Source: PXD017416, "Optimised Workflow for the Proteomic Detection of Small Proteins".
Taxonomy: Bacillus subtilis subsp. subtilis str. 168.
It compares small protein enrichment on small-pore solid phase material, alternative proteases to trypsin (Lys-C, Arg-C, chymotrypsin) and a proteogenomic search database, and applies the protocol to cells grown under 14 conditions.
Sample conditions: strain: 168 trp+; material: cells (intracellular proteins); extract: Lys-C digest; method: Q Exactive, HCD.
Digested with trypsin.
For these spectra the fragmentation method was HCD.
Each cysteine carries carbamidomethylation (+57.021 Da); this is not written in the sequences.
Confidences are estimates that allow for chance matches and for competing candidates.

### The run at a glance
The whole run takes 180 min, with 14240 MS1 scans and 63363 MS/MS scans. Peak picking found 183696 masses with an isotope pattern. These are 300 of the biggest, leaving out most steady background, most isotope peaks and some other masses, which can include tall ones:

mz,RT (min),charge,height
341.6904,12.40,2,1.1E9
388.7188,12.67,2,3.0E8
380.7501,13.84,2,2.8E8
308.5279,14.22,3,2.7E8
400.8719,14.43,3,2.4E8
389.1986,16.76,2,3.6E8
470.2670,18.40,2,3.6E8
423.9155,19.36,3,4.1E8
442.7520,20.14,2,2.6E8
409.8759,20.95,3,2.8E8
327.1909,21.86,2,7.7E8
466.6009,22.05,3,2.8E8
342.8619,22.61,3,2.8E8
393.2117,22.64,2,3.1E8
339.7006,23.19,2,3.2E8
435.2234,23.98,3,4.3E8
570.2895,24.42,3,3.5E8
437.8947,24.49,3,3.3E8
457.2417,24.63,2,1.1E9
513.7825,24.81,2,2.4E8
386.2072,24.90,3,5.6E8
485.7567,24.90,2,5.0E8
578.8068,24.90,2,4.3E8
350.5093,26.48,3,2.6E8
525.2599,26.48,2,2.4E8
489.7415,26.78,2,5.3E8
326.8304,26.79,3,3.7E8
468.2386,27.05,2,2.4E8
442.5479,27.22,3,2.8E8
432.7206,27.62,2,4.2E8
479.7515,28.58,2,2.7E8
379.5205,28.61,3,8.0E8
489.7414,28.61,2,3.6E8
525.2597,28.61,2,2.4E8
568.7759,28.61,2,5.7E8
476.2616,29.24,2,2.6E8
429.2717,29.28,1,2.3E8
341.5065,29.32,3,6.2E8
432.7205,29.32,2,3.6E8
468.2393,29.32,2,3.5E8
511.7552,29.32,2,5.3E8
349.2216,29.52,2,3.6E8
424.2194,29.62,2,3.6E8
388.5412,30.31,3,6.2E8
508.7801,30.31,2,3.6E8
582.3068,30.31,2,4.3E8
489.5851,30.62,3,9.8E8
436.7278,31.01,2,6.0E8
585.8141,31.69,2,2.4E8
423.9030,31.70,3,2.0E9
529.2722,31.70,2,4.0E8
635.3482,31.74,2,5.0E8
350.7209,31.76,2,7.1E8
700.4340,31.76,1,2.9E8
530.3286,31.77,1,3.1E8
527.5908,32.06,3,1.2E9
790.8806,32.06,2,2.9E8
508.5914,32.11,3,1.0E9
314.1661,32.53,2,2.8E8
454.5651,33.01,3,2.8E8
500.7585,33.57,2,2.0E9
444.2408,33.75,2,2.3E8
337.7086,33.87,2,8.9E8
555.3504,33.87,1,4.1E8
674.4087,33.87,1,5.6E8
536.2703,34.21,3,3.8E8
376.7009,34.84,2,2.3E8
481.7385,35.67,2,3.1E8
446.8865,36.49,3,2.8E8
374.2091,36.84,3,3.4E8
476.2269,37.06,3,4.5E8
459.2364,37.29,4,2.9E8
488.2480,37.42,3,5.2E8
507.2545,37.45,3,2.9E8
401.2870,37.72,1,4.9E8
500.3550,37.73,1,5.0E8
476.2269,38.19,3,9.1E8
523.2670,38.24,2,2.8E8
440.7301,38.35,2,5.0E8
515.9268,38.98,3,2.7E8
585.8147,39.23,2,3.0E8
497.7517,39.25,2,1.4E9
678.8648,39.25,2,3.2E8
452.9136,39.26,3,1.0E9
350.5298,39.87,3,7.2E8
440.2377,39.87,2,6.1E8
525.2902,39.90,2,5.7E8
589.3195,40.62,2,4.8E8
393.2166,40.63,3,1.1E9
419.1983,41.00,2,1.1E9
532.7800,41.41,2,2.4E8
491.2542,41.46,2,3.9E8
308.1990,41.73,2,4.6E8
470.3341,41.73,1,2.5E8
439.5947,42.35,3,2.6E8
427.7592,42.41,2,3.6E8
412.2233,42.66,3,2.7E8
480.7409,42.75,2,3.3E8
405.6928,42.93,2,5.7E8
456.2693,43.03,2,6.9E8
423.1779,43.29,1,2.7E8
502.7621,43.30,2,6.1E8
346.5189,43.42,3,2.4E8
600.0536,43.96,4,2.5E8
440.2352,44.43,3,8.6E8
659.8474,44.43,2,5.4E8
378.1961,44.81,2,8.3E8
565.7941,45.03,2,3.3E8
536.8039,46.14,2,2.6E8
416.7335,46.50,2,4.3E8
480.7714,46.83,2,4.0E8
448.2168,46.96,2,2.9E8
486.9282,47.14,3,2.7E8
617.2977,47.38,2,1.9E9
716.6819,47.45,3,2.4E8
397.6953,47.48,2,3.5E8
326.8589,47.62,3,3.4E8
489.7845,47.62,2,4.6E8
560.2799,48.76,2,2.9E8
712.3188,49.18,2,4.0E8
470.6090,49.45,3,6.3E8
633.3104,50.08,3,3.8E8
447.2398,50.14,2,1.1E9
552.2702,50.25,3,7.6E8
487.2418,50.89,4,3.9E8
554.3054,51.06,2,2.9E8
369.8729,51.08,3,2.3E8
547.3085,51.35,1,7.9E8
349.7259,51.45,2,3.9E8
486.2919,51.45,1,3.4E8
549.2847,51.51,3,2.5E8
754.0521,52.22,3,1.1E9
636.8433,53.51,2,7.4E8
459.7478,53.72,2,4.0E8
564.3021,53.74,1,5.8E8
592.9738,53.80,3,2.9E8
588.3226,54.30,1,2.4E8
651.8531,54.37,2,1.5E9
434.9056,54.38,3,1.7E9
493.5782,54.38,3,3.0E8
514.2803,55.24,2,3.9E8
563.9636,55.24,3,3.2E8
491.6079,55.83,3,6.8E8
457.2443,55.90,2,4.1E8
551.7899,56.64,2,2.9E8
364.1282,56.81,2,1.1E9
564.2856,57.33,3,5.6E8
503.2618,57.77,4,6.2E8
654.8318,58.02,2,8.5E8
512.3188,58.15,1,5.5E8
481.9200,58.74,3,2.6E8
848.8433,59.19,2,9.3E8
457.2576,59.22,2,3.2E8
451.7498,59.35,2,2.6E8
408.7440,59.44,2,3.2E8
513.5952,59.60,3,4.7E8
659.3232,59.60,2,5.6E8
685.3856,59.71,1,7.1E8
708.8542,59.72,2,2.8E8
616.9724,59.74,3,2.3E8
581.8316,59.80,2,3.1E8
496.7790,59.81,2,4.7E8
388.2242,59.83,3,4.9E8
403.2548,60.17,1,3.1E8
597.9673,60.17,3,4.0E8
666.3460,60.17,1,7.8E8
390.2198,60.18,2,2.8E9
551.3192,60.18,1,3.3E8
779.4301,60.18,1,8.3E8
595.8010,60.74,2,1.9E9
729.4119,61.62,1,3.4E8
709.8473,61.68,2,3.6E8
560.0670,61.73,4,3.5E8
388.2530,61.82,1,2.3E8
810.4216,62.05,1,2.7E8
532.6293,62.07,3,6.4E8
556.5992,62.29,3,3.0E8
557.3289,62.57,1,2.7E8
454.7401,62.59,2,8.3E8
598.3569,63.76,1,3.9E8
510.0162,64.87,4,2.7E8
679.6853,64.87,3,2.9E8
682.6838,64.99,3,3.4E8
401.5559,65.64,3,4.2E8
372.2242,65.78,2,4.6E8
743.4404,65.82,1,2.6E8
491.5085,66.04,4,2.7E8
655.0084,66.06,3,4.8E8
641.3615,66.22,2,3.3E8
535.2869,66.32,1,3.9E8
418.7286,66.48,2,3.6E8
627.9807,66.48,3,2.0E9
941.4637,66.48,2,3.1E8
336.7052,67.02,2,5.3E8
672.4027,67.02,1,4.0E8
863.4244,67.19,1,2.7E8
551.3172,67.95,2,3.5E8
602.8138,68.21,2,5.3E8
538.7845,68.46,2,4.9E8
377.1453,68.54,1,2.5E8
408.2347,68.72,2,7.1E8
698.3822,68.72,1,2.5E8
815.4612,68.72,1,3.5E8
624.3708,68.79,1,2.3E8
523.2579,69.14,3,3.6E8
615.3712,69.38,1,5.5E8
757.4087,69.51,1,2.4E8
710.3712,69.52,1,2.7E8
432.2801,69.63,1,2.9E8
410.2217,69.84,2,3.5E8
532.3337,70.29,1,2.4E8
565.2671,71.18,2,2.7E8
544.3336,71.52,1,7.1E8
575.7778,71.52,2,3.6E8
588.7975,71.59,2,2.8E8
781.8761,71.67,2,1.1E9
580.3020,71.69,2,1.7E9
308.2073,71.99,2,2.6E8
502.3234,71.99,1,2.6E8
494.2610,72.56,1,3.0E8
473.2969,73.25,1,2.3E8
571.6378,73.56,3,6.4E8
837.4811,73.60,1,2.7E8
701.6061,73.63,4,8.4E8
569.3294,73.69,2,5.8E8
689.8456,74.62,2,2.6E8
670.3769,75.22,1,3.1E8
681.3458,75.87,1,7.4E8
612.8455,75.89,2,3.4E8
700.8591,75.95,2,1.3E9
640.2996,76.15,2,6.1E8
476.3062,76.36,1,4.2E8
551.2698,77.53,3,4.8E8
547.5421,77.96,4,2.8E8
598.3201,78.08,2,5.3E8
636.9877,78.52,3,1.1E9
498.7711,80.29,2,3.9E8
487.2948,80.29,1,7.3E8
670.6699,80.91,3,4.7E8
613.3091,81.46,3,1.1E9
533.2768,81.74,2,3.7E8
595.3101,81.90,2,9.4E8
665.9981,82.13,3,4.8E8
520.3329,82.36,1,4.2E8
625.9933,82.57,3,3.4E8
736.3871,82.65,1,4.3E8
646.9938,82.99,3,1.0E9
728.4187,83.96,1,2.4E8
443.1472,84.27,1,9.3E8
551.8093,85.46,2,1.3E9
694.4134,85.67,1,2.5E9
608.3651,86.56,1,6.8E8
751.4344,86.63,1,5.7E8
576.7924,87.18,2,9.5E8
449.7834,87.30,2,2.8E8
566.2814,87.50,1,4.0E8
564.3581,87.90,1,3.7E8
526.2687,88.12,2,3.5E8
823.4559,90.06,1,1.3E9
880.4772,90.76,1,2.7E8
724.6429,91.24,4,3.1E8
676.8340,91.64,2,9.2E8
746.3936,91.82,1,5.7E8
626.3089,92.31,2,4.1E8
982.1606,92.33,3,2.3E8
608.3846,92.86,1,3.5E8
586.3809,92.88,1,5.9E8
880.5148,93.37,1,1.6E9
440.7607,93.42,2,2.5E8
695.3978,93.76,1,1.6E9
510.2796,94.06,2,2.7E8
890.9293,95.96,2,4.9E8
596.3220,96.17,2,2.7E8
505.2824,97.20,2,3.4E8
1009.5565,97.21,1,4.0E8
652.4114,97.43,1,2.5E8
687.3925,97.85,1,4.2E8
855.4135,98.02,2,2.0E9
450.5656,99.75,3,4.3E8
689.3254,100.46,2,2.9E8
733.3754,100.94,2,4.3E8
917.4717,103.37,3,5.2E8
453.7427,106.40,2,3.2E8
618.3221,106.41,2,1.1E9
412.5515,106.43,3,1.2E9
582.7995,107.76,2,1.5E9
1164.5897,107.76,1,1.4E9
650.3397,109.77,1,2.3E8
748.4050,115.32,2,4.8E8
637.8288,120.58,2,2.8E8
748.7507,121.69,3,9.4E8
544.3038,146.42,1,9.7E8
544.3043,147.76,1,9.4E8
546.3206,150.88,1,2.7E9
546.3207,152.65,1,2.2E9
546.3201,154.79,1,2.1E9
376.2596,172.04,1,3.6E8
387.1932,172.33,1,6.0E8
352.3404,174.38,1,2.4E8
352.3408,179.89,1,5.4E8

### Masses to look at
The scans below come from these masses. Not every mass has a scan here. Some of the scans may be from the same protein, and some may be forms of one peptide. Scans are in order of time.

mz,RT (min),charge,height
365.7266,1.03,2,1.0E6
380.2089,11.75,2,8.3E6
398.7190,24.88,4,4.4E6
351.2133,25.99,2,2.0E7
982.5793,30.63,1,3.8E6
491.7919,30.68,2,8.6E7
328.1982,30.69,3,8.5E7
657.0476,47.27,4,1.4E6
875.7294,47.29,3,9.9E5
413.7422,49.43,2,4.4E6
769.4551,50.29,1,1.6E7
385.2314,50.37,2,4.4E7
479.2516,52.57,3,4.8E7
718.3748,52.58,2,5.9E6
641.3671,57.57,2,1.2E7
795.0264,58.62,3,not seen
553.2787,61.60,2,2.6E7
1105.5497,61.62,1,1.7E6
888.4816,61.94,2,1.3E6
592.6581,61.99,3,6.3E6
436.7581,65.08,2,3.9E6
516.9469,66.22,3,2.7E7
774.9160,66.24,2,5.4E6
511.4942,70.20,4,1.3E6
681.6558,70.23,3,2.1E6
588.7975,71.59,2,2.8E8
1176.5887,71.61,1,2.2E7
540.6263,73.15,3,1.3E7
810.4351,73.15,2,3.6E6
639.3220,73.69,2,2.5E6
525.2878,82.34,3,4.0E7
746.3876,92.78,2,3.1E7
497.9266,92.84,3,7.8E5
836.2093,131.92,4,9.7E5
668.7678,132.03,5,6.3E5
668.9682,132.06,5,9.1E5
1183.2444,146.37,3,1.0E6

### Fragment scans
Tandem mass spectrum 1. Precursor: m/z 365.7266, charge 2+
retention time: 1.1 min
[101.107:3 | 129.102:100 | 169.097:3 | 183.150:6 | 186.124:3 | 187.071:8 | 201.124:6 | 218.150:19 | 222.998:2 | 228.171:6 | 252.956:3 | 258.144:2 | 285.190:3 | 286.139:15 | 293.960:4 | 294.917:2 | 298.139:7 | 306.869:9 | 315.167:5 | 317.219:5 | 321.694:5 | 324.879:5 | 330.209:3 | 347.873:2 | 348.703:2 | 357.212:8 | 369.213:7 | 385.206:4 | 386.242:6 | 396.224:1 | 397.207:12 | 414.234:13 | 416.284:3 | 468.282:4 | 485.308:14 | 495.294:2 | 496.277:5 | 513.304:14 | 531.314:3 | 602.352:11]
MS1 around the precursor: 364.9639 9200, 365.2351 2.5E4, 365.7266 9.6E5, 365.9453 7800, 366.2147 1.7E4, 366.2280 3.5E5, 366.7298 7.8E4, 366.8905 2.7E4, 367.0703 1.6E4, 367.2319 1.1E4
Fragment annotation: 218.150 -> y2, 317.219 -> y3, 602.352 -> y6, 414.234 -> b4, 513.304 -> b5, 129.102 -> y1-H2O, 201.124 -> y2-NH3, 396.224 -> b4-H2O, 397.207 -> b4-NH3, 495.294 -> b5-H2O, 496.277 -> b5-NH3, 101.107 -> a1, 386.242 -> a4, 485.308 -> a5, 357.212 -> precursor-NH3++, 286.139 -> IGD internal, 385.206 -> IGDV internal
First choice: KIGDVAK (good, 85%)

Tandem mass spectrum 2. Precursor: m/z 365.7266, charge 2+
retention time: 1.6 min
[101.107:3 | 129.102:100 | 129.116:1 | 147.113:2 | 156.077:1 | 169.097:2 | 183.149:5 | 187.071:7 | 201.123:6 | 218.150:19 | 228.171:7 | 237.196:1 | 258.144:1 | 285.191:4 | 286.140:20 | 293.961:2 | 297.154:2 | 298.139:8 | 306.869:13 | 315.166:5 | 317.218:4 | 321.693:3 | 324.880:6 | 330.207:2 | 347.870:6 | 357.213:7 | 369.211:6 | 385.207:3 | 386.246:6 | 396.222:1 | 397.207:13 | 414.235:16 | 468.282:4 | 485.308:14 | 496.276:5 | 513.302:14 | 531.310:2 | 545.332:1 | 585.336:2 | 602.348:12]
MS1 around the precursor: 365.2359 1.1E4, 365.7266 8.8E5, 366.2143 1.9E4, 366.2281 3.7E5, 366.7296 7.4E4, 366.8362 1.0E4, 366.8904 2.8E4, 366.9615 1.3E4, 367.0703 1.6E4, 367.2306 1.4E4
The same precursor as scan 1. The peaks in common include that scan's b4, b5, y2, y3 and y6.
Fragment annotation: 147.113 -> y1, 218.150 -> y2, 317.218 -> y3, 602.348 -> y6, 414.235 -> b4, 513.302 -> b5, 129.102 -> y1-H2O, 201.123 -> y2-NH3, 396.222 -> b4-H2O, 397.207 -> b4-NH3, 496.276 -> b5-NH3, 101.107 -> a1, 485.308 -> a5, 357.213 -> precursor-NH3++, 286.140 -> IGD internal, 385.207 -> IGDV internal
First choice: KIGDVAK (good, 95%)

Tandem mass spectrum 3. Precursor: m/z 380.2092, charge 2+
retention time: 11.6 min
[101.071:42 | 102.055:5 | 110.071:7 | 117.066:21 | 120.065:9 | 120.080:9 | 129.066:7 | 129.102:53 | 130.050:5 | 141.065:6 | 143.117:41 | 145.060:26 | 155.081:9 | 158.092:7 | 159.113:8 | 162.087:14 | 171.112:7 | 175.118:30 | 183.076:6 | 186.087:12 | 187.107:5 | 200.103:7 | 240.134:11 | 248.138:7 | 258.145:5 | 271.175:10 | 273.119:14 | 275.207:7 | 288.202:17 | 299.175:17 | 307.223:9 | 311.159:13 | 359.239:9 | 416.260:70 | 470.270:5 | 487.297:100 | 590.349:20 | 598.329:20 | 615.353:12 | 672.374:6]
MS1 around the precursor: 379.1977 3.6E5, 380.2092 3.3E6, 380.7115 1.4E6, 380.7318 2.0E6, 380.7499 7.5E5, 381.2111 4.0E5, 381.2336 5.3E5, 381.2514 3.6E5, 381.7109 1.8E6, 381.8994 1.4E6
Fragment annotation: 175.118 -> y1, 288.202 -> y2, 359.239 -> y3, 416.260 -> y4, 487.297 -> y5, 615.353 -> y6, 672.374 -> y7, 145.060 -> b2, 273.119 -> b3, 158.092 -> y1-NH3, 271.175 -> y2-NH3, 470.270 -> y5-NH3, 598.329 -> y6-NH3, 117.066 -> a2, 129.066 -> AG internal, 186.087 -> GQ internal, 200.103 -> QA internal, 101.071 -> imm. Q
First choice: SGQAGAIR (firm, 99%)

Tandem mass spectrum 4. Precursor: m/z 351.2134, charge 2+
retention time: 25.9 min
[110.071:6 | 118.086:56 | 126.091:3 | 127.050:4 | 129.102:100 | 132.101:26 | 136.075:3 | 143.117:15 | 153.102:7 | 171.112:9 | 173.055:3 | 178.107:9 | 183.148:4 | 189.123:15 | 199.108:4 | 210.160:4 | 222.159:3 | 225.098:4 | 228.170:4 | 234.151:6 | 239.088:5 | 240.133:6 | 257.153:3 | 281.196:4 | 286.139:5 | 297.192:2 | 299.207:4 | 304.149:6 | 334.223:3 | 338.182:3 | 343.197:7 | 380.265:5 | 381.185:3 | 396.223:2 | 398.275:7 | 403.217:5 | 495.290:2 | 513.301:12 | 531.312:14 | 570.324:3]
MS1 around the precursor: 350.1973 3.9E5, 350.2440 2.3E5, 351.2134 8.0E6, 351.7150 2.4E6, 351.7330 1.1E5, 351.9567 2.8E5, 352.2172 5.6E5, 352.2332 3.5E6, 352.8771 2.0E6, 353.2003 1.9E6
Fragment annotation: 118.086 -> y1, 531.312 -> y5, 171.112 -> b2, 286.139 -> b3, 228.170 -> y2-H2O, 299.207 -> y3-H2O, 398.275 -> y4-H2O, 513.301 -> y5-H2O, 257.153 -> y5-H2O++, 570.324 -> y6-H2O, 153.102 -> b2-H2O, 143.117 -> a2
First choice: IGDVAKV (fair, 75%)

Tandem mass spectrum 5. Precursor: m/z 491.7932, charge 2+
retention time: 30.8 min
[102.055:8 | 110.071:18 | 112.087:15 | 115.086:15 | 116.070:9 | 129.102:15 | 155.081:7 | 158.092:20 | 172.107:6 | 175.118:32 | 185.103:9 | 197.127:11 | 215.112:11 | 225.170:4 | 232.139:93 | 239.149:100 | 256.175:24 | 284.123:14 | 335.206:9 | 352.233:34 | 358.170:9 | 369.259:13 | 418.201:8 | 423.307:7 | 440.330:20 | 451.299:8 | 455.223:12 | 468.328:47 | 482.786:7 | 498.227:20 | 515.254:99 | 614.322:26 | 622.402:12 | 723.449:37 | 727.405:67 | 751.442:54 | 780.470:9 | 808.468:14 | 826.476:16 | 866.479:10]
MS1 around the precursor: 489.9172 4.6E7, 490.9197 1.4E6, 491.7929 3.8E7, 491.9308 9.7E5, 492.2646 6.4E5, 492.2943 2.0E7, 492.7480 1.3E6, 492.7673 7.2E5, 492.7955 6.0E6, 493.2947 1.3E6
Fragment annotation: 175.118 -> y1, 232.139 -> y2, 418.201 -> y4, 515.254 -> y5, 614.322 -> y6, 727.405 -> y7, 256.175 -> b2, 369.259 -> b3, 468.328 -> b4, 622.402 -> b6, 751.442 -> b7, 808.468 -> b8, 158.092 -> y1-NH3, 215.112 -> y2-NH3, 498.227 -> y5-NH3, 866.479 -> y8-NH3, 239.149 -> b2-NH3, 352.233 -> b3-NH3, 451.299 -> b4-NH3, 440.330 -> a4, 723.449 -> a7, 780.470 -> a8, 482.786 -> precursor-H2O++, 155.081 -> PG internal, 197.127 -> VP internal, 284.123 -> PGE internal, 102.055 -> imm. E, 112.087 -> imm. R-NH3
First choice: VRLVPGEGR (firm, 99%)

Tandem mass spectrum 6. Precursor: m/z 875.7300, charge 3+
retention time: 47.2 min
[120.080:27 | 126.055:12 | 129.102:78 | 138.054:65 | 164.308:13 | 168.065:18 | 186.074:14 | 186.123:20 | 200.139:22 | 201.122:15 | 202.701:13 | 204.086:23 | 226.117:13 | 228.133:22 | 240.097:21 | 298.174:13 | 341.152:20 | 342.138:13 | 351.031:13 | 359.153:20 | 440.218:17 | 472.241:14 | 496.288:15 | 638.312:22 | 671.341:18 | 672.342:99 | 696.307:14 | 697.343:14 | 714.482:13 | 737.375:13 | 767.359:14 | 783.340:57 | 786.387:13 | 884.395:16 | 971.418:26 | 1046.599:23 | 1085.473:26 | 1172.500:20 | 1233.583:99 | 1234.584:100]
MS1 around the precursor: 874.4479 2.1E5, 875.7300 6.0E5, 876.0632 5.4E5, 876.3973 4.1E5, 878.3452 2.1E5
Fragment annotation: 696.307 -> y7, 783.340 -> y8, 884.395 -> y9, 971.418 -> y10, 1085.473 -> y11, 1172.500 -> y12, 359.153 -> b3, 472.241 -> b4, 129.102 -> y1-H2O, 226.117 -> b2-H2O, 341.152 -> b3-H2O, 697.343 -> b6-H2O, 120.080 -> imm. F
First choice: DKDLKDTFNTSSTSNSTSSSSSNSK (good, 90%)

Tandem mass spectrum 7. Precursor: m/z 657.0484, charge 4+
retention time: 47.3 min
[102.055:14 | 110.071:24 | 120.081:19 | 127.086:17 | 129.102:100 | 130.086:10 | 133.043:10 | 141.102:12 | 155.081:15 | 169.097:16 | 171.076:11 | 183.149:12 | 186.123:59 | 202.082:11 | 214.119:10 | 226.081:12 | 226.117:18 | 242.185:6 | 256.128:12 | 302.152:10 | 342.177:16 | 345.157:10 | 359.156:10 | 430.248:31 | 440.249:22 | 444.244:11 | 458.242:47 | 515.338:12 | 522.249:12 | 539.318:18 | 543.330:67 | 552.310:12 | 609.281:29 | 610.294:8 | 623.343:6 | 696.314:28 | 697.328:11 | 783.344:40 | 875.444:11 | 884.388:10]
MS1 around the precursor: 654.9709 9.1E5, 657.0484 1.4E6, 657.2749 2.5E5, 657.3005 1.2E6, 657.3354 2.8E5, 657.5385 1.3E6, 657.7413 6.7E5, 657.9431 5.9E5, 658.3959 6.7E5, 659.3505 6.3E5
The same neutral mass as scan 6, at another charge and at about the same time. The peaks in common include scan 6's b3, y7, y8 and y9.
Fragment annotation: 522.249 -> y5, 609.281 -> y6, 696.314 -> y7, 783.344 -> y8, 884.388 -> y9, 359.156 -> b3, 129.102 -> y1-H2O, 130.086 -> y1-NH3, 226.117 -> b2-H2O, 171.076 -> b3-H2O++, 120.081 -> imm. F
First choice: DKDLKDTFNTSSTSNSTSSSSSNSK (good, 90%)

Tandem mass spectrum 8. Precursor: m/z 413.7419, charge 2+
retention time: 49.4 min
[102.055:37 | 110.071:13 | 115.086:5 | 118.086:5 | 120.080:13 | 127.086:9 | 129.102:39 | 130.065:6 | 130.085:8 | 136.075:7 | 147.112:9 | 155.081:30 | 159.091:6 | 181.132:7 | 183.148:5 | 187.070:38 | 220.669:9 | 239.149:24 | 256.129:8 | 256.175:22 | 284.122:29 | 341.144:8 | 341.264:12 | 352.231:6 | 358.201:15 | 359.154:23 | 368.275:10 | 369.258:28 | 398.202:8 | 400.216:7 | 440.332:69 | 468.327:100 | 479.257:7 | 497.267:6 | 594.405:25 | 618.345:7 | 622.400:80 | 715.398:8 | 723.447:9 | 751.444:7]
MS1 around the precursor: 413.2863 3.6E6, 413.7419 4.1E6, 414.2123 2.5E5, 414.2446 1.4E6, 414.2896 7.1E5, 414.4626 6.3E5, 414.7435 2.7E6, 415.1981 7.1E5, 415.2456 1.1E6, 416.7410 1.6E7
Compared with scan 5, this peptide measures about 156.10 Da lighter. Recurring here: that scan's b2, b3, b4, b6 and b7. Shifted by that mass: that scan's y5 to 359.154 (y4 here).
Fragment annotation: 359.154 -> y4, 256.175 -> b2, 369.258 -> b3, 468.327 -> b4, 622.400 -> b6, 751.444 -> b7, 187.070 -> y2-H2O, 341.144 -> y4-H2O, 239.149 -> b2-NH3, 352.231 -> b3-NH3, 341.264 -> a3, 440.332 -> a4, 594.405 -> a6, 723.447 -> a7, 127.086 -> PG-CO internal, 155.081 -> PG internal, 284.122 -> PGE internal, 102.055 -> imm. E
First choice: VRLVPGEG (firm, 99%)

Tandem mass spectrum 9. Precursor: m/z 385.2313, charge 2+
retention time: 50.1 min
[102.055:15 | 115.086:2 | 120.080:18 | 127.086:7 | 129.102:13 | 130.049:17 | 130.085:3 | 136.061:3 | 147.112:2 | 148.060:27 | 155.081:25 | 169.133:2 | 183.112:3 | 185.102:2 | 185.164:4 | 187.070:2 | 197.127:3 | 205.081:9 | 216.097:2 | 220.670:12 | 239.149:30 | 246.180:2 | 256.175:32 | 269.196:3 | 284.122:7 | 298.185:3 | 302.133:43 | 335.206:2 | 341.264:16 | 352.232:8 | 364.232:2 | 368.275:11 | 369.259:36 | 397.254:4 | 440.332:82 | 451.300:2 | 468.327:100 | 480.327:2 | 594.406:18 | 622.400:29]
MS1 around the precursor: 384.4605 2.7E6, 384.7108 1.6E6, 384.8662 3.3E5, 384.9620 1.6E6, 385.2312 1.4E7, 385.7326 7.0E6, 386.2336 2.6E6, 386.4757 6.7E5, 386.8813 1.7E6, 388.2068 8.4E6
Compared with scan 8, the neutral mass is about 57.02 Da lighter. Shared peaks include that scan's b2, b3, b4 and b6. Moved by the same mass: that scan's y4 to 302.133 (y3 here).
Fragment annotation: 148.060 -> y1, 205.081 -> y2, 302.133 -> y3, 256.175 -> b2, 369.259 -> b3, 468.327 -> b4, 622.400 -> b6, 130.049 -> y1-H2O, 187.070 -> y2-H2O, 284.122 -> y3-H2O, 239.149 -> b2-NH3, 352.232 -> b3-NH3, 451.300 -> b4-NH3, 341.264 -> a3, 440.332 -> a4, 594.406 -> a6, 127.086 -> PG-CO internal, 155.081 -> PG internal, 169.133 -> VP-CO internal, 197.127 -> VP internal, 102.055 -> imm. E
First choice: VRLVPGE (firm, 99%)

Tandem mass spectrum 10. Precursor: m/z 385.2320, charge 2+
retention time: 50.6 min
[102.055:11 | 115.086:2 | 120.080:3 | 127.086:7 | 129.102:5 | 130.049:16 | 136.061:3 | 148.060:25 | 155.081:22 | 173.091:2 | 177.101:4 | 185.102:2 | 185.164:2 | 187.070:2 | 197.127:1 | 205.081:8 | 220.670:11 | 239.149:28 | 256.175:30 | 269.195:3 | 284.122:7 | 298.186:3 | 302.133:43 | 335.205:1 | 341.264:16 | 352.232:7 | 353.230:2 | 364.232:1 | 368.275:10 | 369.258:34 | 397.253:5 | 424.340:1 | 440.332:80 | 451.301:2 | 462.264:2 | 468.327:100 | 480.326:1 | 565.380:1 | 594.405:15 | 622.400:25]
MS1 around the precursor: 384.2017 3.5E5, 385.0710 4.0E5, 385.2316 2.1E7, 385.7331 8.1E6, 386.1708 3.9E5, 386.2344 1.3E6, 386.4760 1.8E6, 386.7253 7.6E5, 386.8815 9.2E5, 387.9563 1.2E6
The same precursor as scan 9. Shared peaks include scan 9's b2, b3, b4, b6, y1, y2 and y3.
Fragment annotation: 148.060 -> y1, 205.081 -> y2, 302.133 -> y3, 256.175 -> b2, 369.258 -> b3, 468.327 -> b4, 565.380 -> b5, 622.400 -> b6, 130.049 -> y1-H2O, 187.070 -> y2-H2O, 284.122 -> y3-H2O, 239.149 -> b2-NH3, 352.232 -> b3-NH3, 451.301 -> b4-NH3, 341.264 -> a3, 440.332 -> a4, 594.405 -> a6, 127.086 -> PG-CO internal, 155.081 -> PG internal, 197.127 -> VP internal, 102.055 -> imm. E
First choice: VRLVPGE (firm, 98%)

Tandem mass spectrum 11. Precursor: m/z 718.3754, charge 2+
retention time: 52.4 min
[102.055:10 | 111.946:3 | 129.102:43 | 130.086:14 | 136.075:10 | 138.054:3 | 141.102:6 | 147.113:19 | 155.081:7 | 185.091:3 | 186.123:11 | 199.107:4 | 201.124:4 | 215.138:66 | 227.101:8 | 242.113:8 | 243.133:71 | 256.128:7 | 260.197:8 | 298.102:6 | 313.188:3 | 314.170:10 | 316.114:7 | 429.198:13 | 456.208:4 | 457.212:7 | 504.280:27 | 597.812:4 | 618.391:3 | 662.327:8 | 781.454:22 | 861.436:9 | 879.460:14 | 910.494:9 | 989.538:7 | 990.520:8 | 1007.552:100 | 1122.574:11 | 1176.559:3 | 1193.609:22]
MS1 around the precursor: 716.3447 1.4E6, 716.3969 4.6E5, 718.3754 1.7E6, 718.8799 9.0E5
Fragment annotation: 147.113 -> y1, 260.197 -> y2, 618.391 -> y5, 781.454 -> y6, 910.494 -> y7, 1007.552 -> y8, 504.280 -> y8++, 1122.574 -> y9, 1193.609 -> y10, 243.133 -> b2, 314.170 -> b3, 429.198 -> b4, 1176.559 -> b10, 129.102 -> y1-H2O, 130.086 -> y1-NH3, 989.538 -> y8-H2O, 990.520 -> y8-NH3, 215.138 -> a2, 199.107 -> PE-CO internal, 227.101 -> PE internal, 298.102 -> EAD-H2O internal, 316.114 -> EAD internal, 102.055 -> imm. E, 136.075 -> imm. Y
First choice: LEADPEYRTTLK (firm, 99%)

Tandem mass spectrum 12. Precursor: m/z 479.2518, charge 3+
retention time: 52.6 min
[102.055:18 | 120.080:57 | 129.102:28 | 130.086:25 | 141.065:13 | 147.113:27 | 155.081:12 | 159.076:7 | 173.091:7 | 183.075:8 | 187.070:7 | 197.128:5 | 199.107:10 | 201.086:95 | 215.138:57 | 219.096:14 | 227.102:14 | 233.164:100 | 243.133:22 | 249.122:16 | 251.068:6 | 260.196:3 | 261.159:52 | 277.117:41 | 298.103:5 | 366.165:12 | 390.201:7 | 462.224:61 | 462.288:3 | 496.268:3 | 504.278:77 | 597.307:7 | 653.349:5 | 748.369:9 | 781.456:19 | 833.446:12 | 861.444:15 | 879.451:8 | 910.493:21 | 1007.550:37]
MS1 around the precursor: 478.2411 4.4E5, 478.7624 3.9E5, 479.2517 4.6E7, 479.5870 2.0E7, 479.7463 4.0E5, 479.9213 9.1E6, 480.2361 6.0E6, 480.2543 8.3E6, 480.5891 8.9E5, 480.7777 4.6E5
The same neutral mass as scan 11, at another charge and at about the same time. Shared peaks include that scan's b2, y1, y2, y6, y7, y8 and y8++.
Fragment annotation: 147.113 -> y1, 260.196 -> y2, 462.288 -> y4, 781.456 -> y6, 910.493 -> y7, 1007.550 -> y8, 504.278 -> y8++, 597.307 -> y10++, 243.133 -> b2, 129.102 -> y1-H2O, 130.086 -> y1-NH3, 215.138 -> a2, 102.055 -> imm. E
First choice: LEADPEYRTTLK (firm, 99%)

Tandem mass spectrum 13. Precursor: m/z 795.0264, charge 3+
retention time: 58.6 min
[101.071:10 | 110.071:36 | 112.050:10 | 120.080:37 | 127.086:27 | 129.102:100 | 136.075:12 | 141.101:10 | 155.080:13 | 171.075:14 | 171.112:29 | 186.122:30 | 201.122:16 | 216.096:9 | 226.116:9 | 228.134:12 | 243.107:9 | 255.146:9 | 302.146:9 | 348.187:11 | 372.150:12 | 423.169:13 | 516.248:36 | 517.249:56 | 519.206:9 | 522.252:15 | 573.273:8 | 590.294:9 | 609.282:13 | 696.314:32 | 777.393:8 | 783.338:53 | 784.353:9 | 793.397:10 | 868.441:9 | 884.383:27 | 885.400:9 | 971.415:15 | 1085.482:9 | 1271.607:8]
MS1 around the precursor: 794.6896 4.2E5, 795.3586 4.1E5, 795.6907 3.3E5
Fragment annotation: 348.187 -> y3, 522.252 -> y5, 609.282 -> y6, 696.314 -> y7, 783.338 -> y8, 884.383 -> y9, 971.415 -> y10, 1085.482 -> y11, 129.102 -> y1-H2O, 201.122 -> a2, 120.080 -> imm. F
First choice: DLKDTFNTSSTSNSTSSSSSNSK picked at isotope +1 (good, 90%)

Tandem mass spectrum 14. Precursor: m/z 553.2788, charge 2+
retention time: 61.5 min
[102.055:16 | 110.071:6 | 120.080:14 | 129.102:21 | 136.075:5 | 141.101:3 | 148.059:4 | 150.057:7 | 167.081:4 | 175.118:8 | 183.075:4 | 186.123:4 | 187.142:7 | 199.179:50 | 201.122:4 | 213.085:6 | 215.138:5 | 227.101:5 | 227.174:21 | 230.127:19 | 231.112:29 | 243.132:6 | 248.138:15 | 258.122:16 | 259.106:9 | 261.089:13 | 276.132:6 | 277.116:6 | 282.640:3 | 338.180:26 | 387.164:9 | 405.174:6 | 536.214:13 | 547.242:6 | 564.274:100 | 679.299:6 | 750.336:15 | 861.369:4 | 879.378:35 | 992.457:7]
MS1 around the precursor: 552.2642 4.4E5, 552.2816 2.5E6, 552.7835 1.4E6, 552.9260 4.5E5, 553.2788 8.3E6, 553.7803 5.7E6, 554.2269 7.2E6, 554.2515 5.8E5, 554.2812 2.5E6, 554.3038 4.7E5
Fragment annotation: 175.118 -> y1, 338.180 -> y2, 564.274 -> y4, 282.640 -> y4++, 679.299 -> y5, 750.336 -> y6, 879.378 -> y7, 992.457 -> y8, 227.174 -> b2, 861.369 -> y7-H2O, 199.179 -> a2, 213.085 -> DP internal, 215.138 -> LE-CO internal, 227.101 -> PE internal, 243.132 -> LE internal, 102.055 -> imm. E, 136.075 -> imm. Y
First choice: LLEADPEYR (firm, 99%)

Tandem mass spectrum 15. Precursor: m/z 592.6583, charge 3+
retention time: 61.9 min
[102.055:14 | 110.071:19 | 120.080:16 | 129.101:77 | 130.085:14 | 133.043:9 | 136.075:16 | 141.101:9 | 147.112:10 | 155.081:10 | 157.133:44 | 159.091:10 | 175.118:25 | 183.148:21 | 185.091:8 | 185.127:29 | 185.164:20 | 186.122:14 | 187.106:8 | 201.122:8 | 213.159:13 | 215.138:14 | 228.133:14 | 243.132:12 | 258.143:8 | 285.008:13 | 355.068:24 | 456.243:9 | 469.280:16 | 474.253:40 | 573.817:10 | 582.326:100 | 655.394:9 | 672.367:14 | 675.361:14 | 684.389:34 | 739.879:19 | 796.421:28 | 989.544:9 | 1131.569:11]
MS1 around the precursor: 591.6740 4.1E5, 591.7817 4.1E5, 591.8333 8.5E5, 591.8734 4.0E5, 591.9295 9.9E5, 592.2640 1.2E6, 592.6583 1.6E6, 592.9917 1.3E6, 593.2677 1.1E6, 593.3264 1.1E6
Fragment annotation: 175.118 -> y1, 469.280 -> y7++, 582.326 -> y9++, 675.361 -> y11++, 739.879 -> y12++, 796.421 -> y13++, 185.127 -> b2, 573.817 -> y9-NH3++, 157.133 -> a2, 102.055 -> imm. E, 136.075 -> imm. Y
First choice: ALLEADPEYRTTLKR (good, 90%)

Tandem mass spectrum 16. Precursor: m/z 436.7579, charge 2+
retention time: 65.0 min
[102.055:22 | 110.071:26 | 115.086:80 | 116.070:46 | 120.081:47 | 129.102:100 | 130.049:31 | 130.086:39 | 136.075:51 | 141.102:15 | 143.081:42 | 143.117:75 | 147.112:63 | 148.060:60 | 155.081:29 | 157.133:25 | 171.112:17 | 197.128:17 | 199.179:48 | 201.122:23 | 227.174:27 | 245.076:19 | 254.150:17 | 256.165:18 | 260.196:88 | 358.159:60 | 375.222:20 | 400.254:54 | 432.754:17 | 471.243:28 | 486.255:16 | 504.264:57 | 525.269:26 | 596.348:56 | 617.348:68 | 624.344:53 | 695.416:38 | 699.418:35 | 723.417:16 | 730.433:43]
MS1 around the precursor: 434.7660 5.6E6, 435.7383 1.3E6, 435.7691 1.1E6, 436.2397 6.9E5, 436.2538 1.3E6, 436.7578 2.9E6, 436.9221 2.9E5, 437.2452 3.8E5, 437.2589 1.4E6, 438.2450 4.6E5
Fragment annotation: 147.112 -> y1, 260.196 -> y2, 375.222 -> y3, 504.264 -> y4, 617.348 -> y5, 730.433 -> y6, 143.081 -> b2, 256.165 -> b3, 129.102 -> y1-H2O, 130.086 -> y1-NH3, 486.255 -> y4-H2O, 115.086 -> a2, 358.159 -> IED internal, 471.243 -> LIED internal, 102.055 -> imm. E
First choice: AALIEDIK (firm, 99%)

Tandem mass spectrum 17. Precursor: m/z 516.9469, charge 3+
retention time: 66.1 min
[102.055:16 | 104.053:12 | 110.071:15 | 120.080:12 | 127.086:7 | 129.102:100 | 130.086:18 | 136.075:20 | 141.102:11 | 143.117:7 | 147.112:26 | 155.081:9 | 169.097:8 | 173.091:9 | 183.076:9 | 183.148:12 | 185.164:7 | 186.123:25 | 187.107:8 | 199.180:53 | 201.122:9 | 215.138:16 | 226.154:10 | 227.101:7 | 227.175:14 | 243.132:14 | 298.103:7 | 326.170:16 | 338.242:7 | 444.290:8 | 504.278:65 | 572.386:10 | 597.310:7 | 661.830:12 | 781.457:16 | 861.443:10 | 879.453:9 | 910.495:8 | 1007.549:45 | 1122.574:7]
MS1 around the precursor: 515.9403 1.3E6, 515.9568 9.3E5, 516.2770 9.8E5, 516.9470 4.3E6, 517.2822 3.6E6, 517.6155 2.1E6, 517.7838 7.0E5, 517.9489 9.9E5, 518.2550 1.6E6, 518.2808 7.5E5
Against scan 11, the neutral mass is about 113.08 Da heavier. Recurring here: that scan's y1, y6, y7, y8, y8++ and y9.
Fragment annotation: 147.112 -> y1, 781.457 -> y6, 910.495 -> y7, 1007.549 -> y8, 504.278 -> y8++, 1122.574 -> y9, 597.310 -> y10++, 661.830 -> y11++, 227.175 -> b2, 129.102 -> y1-H2O, 130.086 -> y1-NH3, 199.180 -> a2, 215.138 -> TL internal, 227.101 -> PE internal, 243.132 -> LE internal, 102.055 -> imm. E, 136.075 -> imm. Y
First choice: LLEADPEYRTTLK (firm, 99%)

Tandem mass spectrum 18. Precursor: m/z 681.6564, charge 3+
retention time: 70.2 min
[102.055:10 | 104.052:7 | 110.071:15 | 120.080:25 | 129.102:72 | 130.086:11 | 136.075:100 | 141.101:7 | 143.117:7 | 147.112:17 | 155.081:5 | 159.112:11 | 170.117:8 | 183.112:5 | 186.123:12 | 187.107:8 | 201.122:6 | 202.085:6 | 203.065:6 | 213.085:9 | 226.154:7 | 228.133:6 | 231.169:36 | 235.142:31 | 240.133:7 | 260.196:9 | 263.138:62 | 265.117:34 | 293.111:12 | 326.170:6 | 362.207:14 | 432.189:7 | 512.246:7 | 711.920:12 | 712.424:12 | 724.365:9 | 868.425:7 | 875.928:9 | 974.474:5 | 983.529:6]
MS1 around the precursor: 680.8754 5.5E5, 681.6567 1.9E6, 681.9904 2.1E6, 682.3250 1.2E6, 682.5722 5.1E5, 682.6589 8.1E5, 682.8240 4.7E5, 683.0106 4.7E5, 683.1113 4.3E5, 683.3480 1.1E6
Fragment annotation: 147.112 -> y1, 260.196 -> y2, 724.365 -> y12++, 875.928 -> y15++, 293.111 -> b2, 129.102 -> y1-H2O, 130.086 -> y1-NH3, 265.117 -> a2, 102.055 -> imm. E, 120.080 -> imm. F, 136.075 -> imm. Y
First choice: YESDTPDFDKEKDNVLK (good, 90%)

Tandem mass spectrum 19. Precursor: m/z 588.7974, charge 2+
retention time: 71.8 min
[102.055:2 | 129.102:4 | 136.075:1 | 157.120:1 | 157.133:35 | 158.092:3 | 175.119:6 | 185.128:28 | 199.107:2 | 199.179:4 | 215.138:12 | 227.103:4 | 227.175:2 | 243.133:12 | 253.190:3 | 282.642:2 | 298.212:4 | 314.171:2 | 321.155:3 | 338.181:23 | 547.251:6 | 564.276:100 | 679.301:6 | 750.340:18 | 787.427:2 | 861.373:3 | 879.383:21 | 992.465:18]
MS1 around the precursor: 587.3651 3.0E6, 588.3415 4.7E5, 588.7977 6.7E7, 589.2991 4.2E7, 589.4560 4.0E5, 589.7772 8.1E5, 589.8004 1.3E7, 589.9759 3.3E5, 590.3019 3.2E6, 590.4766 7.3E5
Compared with scan 14, the neutral mass is about 71.04 Da heavier. Recurring here: scan 14's y1, y2, y4, y5, y6, y7 and y8. Moved by the same mass: scan 14's b2 to 298.212 (b3 here).
Fragment annotation: 175.119 -> y1, 338.181 -> y2, 564.276 -> y4, 679.301 -> y5, 750.340 -> y6, 879.383 -> y7, 992.465 -> y8, 185.128 -> b2, 298.212 -> b3, 158.092 -> y1-NH3, 321.155 -> y2-NH3, 547.251 -> y4-NH3, 861.373 -> y7-H2O, 157.133 -> a2, 199.107 -> PE-CO internal, 199.179 -> LL-CO internal, 215.138 -> LE-CO internal, 227.103 -> PE internal, 227.175 -> LL internal, 243.133 -> LE internal, 314.171 -> LEA internal, 102.055 -> imm. E, 136.075 -> imm. Y
First choice: ALLEADPEYR (firm, 99%)

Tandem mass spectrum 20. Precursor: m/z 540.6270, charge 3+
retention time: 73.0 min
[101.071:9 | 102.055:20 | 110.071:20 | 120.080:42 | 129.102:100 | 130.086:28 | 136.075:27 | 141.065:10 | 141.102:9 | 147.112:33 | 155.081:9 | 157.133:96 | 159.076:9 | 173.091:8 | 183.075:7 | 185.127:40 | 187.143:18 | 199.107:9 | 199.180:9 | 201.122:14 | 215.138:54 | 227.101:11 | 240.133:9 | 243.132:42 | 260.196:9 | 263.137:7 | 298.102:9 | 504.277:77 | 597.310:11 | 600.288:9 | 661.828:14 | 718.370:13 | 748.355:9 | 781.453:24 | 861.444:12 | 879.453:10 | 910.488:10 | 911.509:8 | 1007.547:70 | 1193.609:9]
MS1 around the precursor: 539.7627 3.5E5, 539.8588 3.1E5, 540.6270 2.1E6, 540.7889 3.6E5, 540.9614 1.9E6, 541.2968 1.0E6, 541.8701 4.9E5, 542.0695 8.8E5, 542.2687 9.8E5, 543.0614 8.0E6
Against scan 17, this peptide measures about 71.04 Da heavier. Recurring here: scan 17's y1, y6, y7, y8, y8++, y10++ and y11++. Moved by the same mass: that scan's y9 to 1193.609 (y10 here).
Fragment annotation: 147.112 -> y1, 260.196 -> y2, 781.453 -> y6, 910.488 -> y7, 1007.547 -> y8, 504.277 -> y8++, 1193.609 -> y10, 597.310 -> y10++, 661.828 -> y11++, 718.370 -> y12++, 185.127 -> b2, 129.102 -> y1-H2O, 130.086 -> y1-NH3, 157.133 -> a2, 187.143 -> TL-CO internal, 199.107 -> PE-CO internal, 215.138 -> TL internal, 227.101 -> PE internal, 243.132 -> LE internal, 748.355 -> PEYRTT internal, 102.055 -> imm. E, 136.075 -> imm. Y
First choice: ALLEADPEYRTTLK (firm, 99%)

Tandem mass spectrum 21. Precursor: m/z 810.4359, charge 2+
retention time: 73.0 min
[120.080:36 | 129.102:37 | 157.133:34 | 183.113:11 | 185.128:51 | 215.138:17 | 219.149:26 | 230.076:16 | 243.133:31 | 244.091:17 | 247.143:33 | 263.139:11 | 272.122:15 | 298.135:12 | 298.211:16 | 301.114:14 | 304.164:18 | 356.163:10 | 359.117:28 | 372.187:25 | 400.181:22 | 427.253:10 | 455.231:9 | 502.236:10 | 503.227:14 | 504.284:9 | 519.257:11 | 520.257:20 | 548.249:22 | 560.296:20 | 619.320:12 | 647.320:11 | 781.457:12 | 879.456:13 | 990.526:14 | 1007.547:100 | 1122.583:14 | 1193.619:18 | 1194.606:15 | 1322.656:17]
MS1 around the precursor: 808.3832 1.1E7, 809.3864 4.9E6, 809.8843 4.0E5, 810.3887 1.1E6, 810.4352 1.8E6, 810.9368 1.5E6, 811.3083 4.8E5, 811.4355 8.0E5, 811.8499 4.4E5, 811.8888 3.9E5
Same neutral mass as scan 20, in a different charge state and at about the same time. Shared peaks include that scan's b2, y6, y8, y8++ and y10.
Fragment annotation: 781.457 -> y6, 1007.547 -> y8, 504.284 -> y8++, 1122.583 -> y9, 1193.619 -> y10, 1322.656 -> y11, 185.128 -> b2, 298.211 -> b3, 427.253 -> b4, 129.102 -> y1-H2O, 990.526 -> y8-NH3, 157.133 -> a2
First choice: ALLEADPEYRTTLK (good, 90%)

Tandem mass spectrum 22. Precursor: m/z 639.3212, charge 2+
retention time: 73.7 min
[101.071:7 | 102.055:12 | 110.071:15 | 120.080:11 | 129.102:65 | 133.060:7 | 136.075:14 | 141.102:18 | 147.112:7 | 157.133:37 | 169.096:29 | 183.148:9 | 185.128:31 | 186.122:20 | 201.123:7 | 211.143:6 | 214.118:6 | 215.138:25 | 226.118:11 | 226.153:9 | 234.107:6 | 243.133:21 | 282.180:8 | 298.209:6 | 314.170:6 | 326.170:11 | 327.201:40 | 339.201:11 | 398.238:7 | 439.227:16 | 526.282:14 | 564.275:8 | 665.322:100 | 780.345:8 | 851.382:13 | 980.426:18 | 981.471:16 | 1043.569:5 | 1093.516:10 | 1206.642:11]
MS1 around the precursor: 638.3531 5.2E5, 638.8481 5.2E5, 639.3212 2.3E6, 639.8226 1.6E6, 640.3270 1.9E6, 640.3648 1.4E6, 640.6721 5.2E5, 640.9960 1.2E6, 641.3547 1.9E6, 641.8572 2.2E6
Compared with scan 19, this peptide measures about 101.05 Da heavier. Recurring here: scan 19's b2 and b3. Shifted by that mass: scan 19's y2 to 439.227 (y3 here), y4 to 665.322 (y5 here), y5 to 780.345 (y6 here), y6 to 851.382 (y7 here), y7 to 980.426 (y8 here).
Fragment annotation: 439.227 -> y3, 665.322 -> y5, 780.345 -> y6, 851.382 -> y7, 980.426 -> y8, 1093.516 -> y9, 185.128 -> b2, 298.209 -> b3, 102.055 -> y1-H2O, 157.133 -> a2, 314.170 -> LEA internal, 136.075 -> imm. Y
First choice: ALLEADPEYRT (firm, 99%)

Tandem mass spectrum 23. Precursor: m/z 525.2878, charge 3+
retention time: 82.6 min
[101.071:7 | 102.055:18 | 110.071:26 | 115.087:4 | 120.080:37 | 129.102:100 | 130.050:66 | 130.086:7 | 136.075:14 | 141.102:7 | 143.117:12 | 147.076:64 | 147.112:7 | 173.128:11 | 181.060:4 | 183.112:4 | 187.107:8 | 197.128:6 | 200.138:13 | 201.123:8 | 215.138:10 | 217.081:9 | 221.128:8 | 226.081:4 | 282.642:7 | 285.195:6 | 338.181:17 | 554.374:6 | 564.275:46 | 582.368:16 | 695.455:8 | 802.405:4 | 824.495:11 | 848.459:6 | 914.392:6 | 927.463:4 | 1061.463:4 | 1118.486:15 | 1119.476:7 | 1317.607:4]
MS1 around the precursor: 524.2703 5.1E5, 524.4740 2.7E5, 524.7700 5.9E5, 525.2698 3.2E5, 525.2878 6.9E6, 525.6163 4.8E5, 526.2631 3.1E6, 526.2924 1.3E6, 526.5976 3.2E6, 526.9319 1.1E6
Against scan 14, this peptide measures about 468.30 Da heavier. Shared peaks include scan 14's y2, y4 and y4++.
Fragment annotation: 338.181 -> y2, 564.275 -> y4, 282.642 -> y4++, 582.368 -> b6, 695.455 -> b7, 824.495 -> b8, 143.117 -> a2, 554.374 -> a6, 102.055 -> imm. E, 136.075 -> imm. Y
First choice: GIARALLEADPEYR (tentative, 60%)

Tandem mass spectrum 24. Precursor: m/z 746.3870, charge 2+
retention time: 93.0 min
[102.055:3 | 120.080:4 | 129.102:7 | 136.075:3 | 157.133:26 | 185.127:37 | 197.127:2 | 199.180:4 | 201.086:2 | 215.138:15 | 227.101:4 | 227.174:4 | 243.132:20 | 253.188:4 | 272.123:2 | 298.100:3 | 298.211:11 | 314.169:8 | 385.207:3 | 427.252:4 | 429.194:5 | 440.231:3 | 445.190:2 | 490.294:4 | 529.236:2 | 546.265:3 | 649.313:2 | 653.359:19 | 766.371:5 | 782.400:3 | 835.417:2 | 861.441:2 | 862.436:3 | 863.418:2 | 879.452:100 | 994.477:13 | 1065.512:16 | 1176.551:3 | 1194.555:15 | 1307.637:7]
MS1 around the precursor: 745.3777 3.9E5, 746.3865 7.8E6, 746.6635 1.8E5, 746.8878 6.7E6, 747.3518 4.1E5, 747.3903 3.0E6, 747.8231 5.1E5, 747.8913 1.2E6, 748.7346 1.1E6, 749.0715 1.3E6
Relative to scan 21, the neutral mass is about 128.10 Da lighter. Shared peaks include that scan's b2, b3 and b4. Shifted by that mass, divided by the ion's charge: that scan's y6 to 653.359 (y5 here), y8 to 879.452 (y7 here), y8++ to 440.231 (y7++ here), y9 to 994.477 (y8 here), y10 to 1065.512 (y9 here).
Fragment annotation: 490.294 -> y4, 653.359 -> y5, 782.400 -> y6, 879.452 -> y7, 440.231 -> y7++, 994.477 -> y8, 1065.512 -> y9, 1194.555 -> y10, 1307.637 -> y11, 185.127 -> b2, 298.211 -> b3, 427.252 -> b4, 215.138 -> y2-H2O, 861.441 -> y7-H2O, 1176.551 -> y10-H2O, 157.133 -> a2, 199.180 -> LL-CO internal, 201.086 -> EA internal, 227.101 -> PE internal, 227.174 -> LL internal, 243.132 -> LE internal, 314.169 -> LEA internal, 429.194 -> LEAD internal, 546.265 -> PEYR internal, 102.055 -> imm. E, 136.075 -> imm. Y
First choice: ALLEADPEYRTTL (firm, 99%)

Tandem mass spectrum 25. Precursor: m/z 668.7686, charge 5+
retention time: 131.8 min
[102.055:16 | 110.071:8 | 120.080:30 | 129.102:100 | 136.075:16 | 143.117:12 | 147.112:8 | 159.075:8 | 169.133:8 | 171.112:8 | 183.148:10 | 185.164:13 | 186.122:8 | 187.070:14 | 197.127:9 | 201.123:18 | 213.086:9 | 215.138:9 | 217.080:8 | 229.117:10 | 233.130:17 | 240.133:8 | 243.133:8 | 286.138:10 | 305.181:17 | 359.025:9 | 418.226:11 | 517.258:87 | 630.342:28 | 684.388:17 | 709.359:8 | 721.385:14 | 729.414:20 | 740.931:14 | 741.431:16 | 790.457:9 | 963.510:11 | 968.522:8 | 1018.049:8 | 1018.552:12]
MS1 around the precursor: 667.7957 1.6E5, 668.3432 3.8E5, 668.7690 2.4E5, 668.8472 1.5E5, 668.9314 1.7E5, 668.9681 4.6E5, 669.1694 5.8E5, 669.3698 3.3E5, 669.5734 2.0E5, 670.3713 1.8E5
Fragment annotation: 147.112 -> y1, 305.181 -> y3, 517.258 -> y5, 630.342 -> y6, 729.414 -> y7, 684.388 -> b12++, 740.931 -> b13++, 790.457 -> b14++, 129.102 -> y1-H2O, 201.123 -> y2-NH3, 968.522 -> y10-H2O, 197.127 -> b2-CH4SO, 1018.552 -> b18-H2O++, 233.130 -> a2, 286.138 -> LGD internal, 102.055 -> imm. E, 741.431 -> b13++ isotope
First choice: M[Oxidation]LKPLGDRVVIELVESEEKTASGIVLPDSAK (good, 90%)

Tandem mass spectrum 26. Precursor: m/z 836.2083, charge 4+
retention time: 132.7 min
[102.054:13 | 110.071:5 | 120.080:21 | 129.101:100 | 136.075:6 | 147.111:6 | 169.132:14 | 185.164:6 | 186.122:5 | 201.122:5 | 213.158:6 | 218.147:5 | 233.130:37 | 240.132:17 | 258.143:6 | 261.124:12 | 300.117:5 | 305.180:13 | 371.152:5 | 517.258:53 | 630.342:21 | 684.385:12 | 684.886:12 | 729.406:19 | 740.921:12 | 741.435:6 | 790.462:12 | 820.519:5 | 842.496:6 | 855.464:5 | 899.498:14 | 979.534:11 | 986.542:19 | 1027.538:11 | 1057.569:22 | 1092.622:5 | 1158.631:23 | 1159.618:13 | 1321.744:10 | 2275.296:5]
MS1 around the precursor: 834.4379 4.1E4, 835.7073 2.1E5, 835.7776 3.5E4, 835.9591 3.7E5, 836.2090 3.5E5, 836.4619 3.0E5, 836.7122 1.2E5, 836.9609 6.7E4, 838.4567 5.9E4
Fragment annotation: 147.111 -> y1, 218.147 -> y2, 305.180 -> y3, 517.258 -> y5, 630.342 -> y6, 729.406 -> y7, 842.496 -> y8, 899.498 -> y9, 986.542 -> y10, 1057.569 -> y11, 1158.631 -> y12, 261.124 -> b2, 684.385 -> b12++, 740.921 -> b13++, 790.462 -> b14++, 1027.538 -> b18++, 129.101 -> y1-H2O, 201.122 -> y2-NH3, 233.130 -> a2, 185.164 -> VI-CO internal, 213.158 -> VI internal, 240.132 -> EK-H2O internal, 258.143 -> EK internal, 300.117 -> PDS internal, 371.152 -> PDSA internal, 102.054 -> imm. E, 684.886 -> b12++ isotope
First choice: M[Oxidation]LKPLGDRVVIELVESEEKTASGIVLPDSAK picked at isotope +2 (firm, 99%)

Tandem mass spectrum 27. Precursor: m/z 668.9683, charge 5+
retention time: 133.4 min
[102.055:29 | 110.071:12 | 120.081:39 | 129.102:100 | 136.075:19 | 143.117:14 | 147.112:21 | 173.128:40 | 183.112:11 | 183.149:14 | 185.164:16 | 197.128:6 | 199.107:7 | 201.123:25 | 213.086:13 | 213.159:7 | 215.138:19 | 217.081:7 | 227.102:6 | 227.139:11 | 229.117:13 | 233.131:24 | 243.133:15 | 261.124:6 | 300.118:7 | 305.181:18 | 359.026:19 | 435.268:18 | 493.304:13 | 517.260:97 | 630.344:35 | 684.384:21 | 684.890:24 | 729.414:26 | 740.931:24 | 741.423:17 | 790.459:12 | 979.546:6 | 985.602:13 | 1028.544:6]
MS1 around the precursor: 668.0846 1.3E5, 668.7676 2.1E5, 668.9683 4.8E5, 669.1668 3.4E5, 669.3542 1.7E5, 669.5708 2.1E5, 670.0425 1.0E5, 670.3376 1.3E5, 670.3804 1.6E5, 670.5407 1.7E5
Fragment annotation: 147.112 -> y1, 305.181 -> y3, 517.260 -> y5, 630.344 -> y6, 729.414 -> y7, 261.124 -> b2, 684.384 -> b12++, 740.931 -> b13++, 790.459 -> b14++, 129.102 -> y1-H2O, 201.123 -> y2-NH3, 197.128 -> b2-CH4SO, 233.131 -> a2, 300.118 -> PDS internal, 102.055 -> imm. E, 684.890 -> b12++ isotope
First choice: M[Oxidation]LKPLGDRVVIELVESEEKTASGIVLPDSAK picked at isotope +1 (good, 90%)

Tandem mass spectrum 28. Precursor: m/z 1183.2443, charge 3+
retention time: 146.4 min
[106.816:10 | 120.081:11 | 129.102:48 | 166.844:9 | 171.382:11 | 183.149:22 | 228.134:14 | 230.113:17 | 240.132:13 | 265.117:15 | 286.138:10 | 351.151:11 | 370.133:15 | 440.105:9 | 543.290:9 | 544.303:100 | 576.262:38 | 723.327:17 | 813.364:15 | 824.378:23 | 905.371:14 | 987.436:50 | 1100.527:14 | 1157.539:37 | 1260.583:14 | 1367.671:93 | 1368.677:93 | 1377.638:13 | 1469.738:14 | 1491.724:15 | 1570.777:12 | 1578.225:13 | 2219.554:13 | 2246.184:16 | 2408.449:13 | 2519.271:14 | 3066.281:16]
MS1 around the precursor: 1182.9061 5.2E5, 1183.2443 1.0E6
Fragment annotation: 576.262 -> y5, 723.327 -> y6, 824.378 -> y7, 987.436 -> y8, 1100.527 -> y9, 1157.539 -> y10, 1367.671 -> y12, 1377.638 -> b12, 129.102 -> y1-H2O, 1260.583 -> b11-H2O, 265.117 -> a2, 286.138 -> GLD internal, 120.081 -> imm. F, 1368.677 -> y12 isotope
First choice: EYGLDEDTVKQVIQGSDVTTPLGLYTFGNEEK picked at isotope +2 (good, 90%)

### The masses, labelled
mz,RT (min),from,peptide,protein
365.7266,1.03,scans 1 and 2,KIGDVAK,swrC
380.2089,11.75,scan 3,SGQAGAIR,rpsI
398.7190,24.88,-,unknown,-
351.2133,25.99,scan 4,IGDVAKV (uncertain),"swrC, if the peptide is right"
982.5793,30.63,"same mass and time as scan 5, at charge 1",VRLVPGEGR,rpsI
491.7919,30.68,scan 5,VRLVPGEGR,rpsI
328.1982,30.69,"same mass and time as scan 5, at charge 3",VRLVPGEGR,rpsI
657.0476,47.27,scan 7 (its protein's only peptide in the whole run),DKDLKDTFNTSSTSNSTSSSSSNSK,prsA (rests on one peptide)
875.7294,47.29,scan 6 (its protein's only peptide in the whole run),DKDLKDTFNTSSTSNSTSSSSSNSK,prsA (rests on one peptide)
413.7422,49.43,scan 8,VRLVPGEG,rpsI
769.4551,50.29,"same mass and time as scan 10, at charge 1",VRLVPGE,rpsI
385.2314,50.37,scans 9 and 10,VRLVPGE,rpsI
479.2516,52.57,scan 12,LEADPEYRTTLK,rpsI
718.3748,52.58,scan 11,LEADPEYRTTLK,rpsI
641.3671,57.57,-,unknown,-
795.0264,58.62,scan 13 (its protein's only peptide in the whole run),DLKDTFNTSSTSNSTSSSSSNSK picked at isotope +1,prsA (rests on one peptide)
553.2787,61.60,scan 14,LLEADPEYR,rpsI
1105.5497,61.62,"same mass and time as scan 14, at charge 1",LLEADPEYR,rpsI
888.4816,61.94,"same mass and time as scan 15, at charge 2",ALLEADPEYRTTLKR,rpsI
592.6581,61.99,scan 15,ALLEADPEYRTTLKR,rpsI
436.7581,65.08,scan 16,AALIEDIK,rpsI
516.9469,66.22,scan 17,LLEADPEYRTTLK,rpsI
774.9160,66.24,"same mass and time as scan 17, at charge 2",LLEADPEYRTTLK,rpsI
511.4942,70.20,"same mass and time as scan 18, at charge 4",YESDTPDFDKEKDNVLK,swrC
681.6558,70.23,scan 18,YESDTPDFDKEKDNVLK,swrC
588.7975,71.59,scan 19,ALLEADPEYR,rpsI
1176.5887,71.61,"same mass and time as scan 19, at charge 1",ALLEADPEYR,rpsI
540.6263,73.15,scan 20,ALLEADPEYRTTLK,rpsI
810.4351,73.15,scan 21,ALLEADPEYRTTLK,rpsI
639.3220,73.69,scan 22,ALLEADPEYRT,rpsI
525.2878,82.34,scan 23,GIARALLEADPEYR (uncertain),"rpsI, if the peptide is right"
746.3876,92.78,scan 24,ALLEADPEYRTTL,rpsI
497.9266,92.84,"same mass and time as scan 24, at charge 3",ALLEADPEYRTTL,rpsI
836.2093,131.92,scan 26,M[Oxidation]LKPLGDRVVIELVESEEKTASGIVLPDSAK picked at isotope +2,groES
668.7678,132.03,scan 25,M[Oxidation]LKPLGDRVVIELVESEEKTASGIVLPDSAK,groES
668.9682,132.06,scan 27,M[Oxidation]LKPLGDRVVIELVESEEKTASGIVLPDSAK picked at isotope +1,groES
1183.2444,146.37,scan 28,EYGLDEDTVKQVIQGSDVTTPLGLYTFGNEEK picked at isotope +2,swrC

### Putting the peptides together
- Scans 1, 2, 18 and 28: 3 peptides of Swarming motility protein SwrC (swrC, O31501). These scans cover residues 194-225, 652-668 and 809-815 of its 1052 residues. Scan 4 may belong here too.
- Scans 3, 5, 8, 9, 10, 11, 12, 14, 15, 16, 17, 19, 20, 21, 22 and 24: 13 peptides of Small ribosomal subunit protein uS9 (rpsI, P21470). These scans cover residues 19-27, 42-49, 73-80 and 86-100 of its 130 residues. Scan 23 may belong here too.
- Scans 6, 7 and 13: 2 peptides of Foldase protein PrsA (prsA, P24327). These scans cover residues 268-292 of its 292 residues.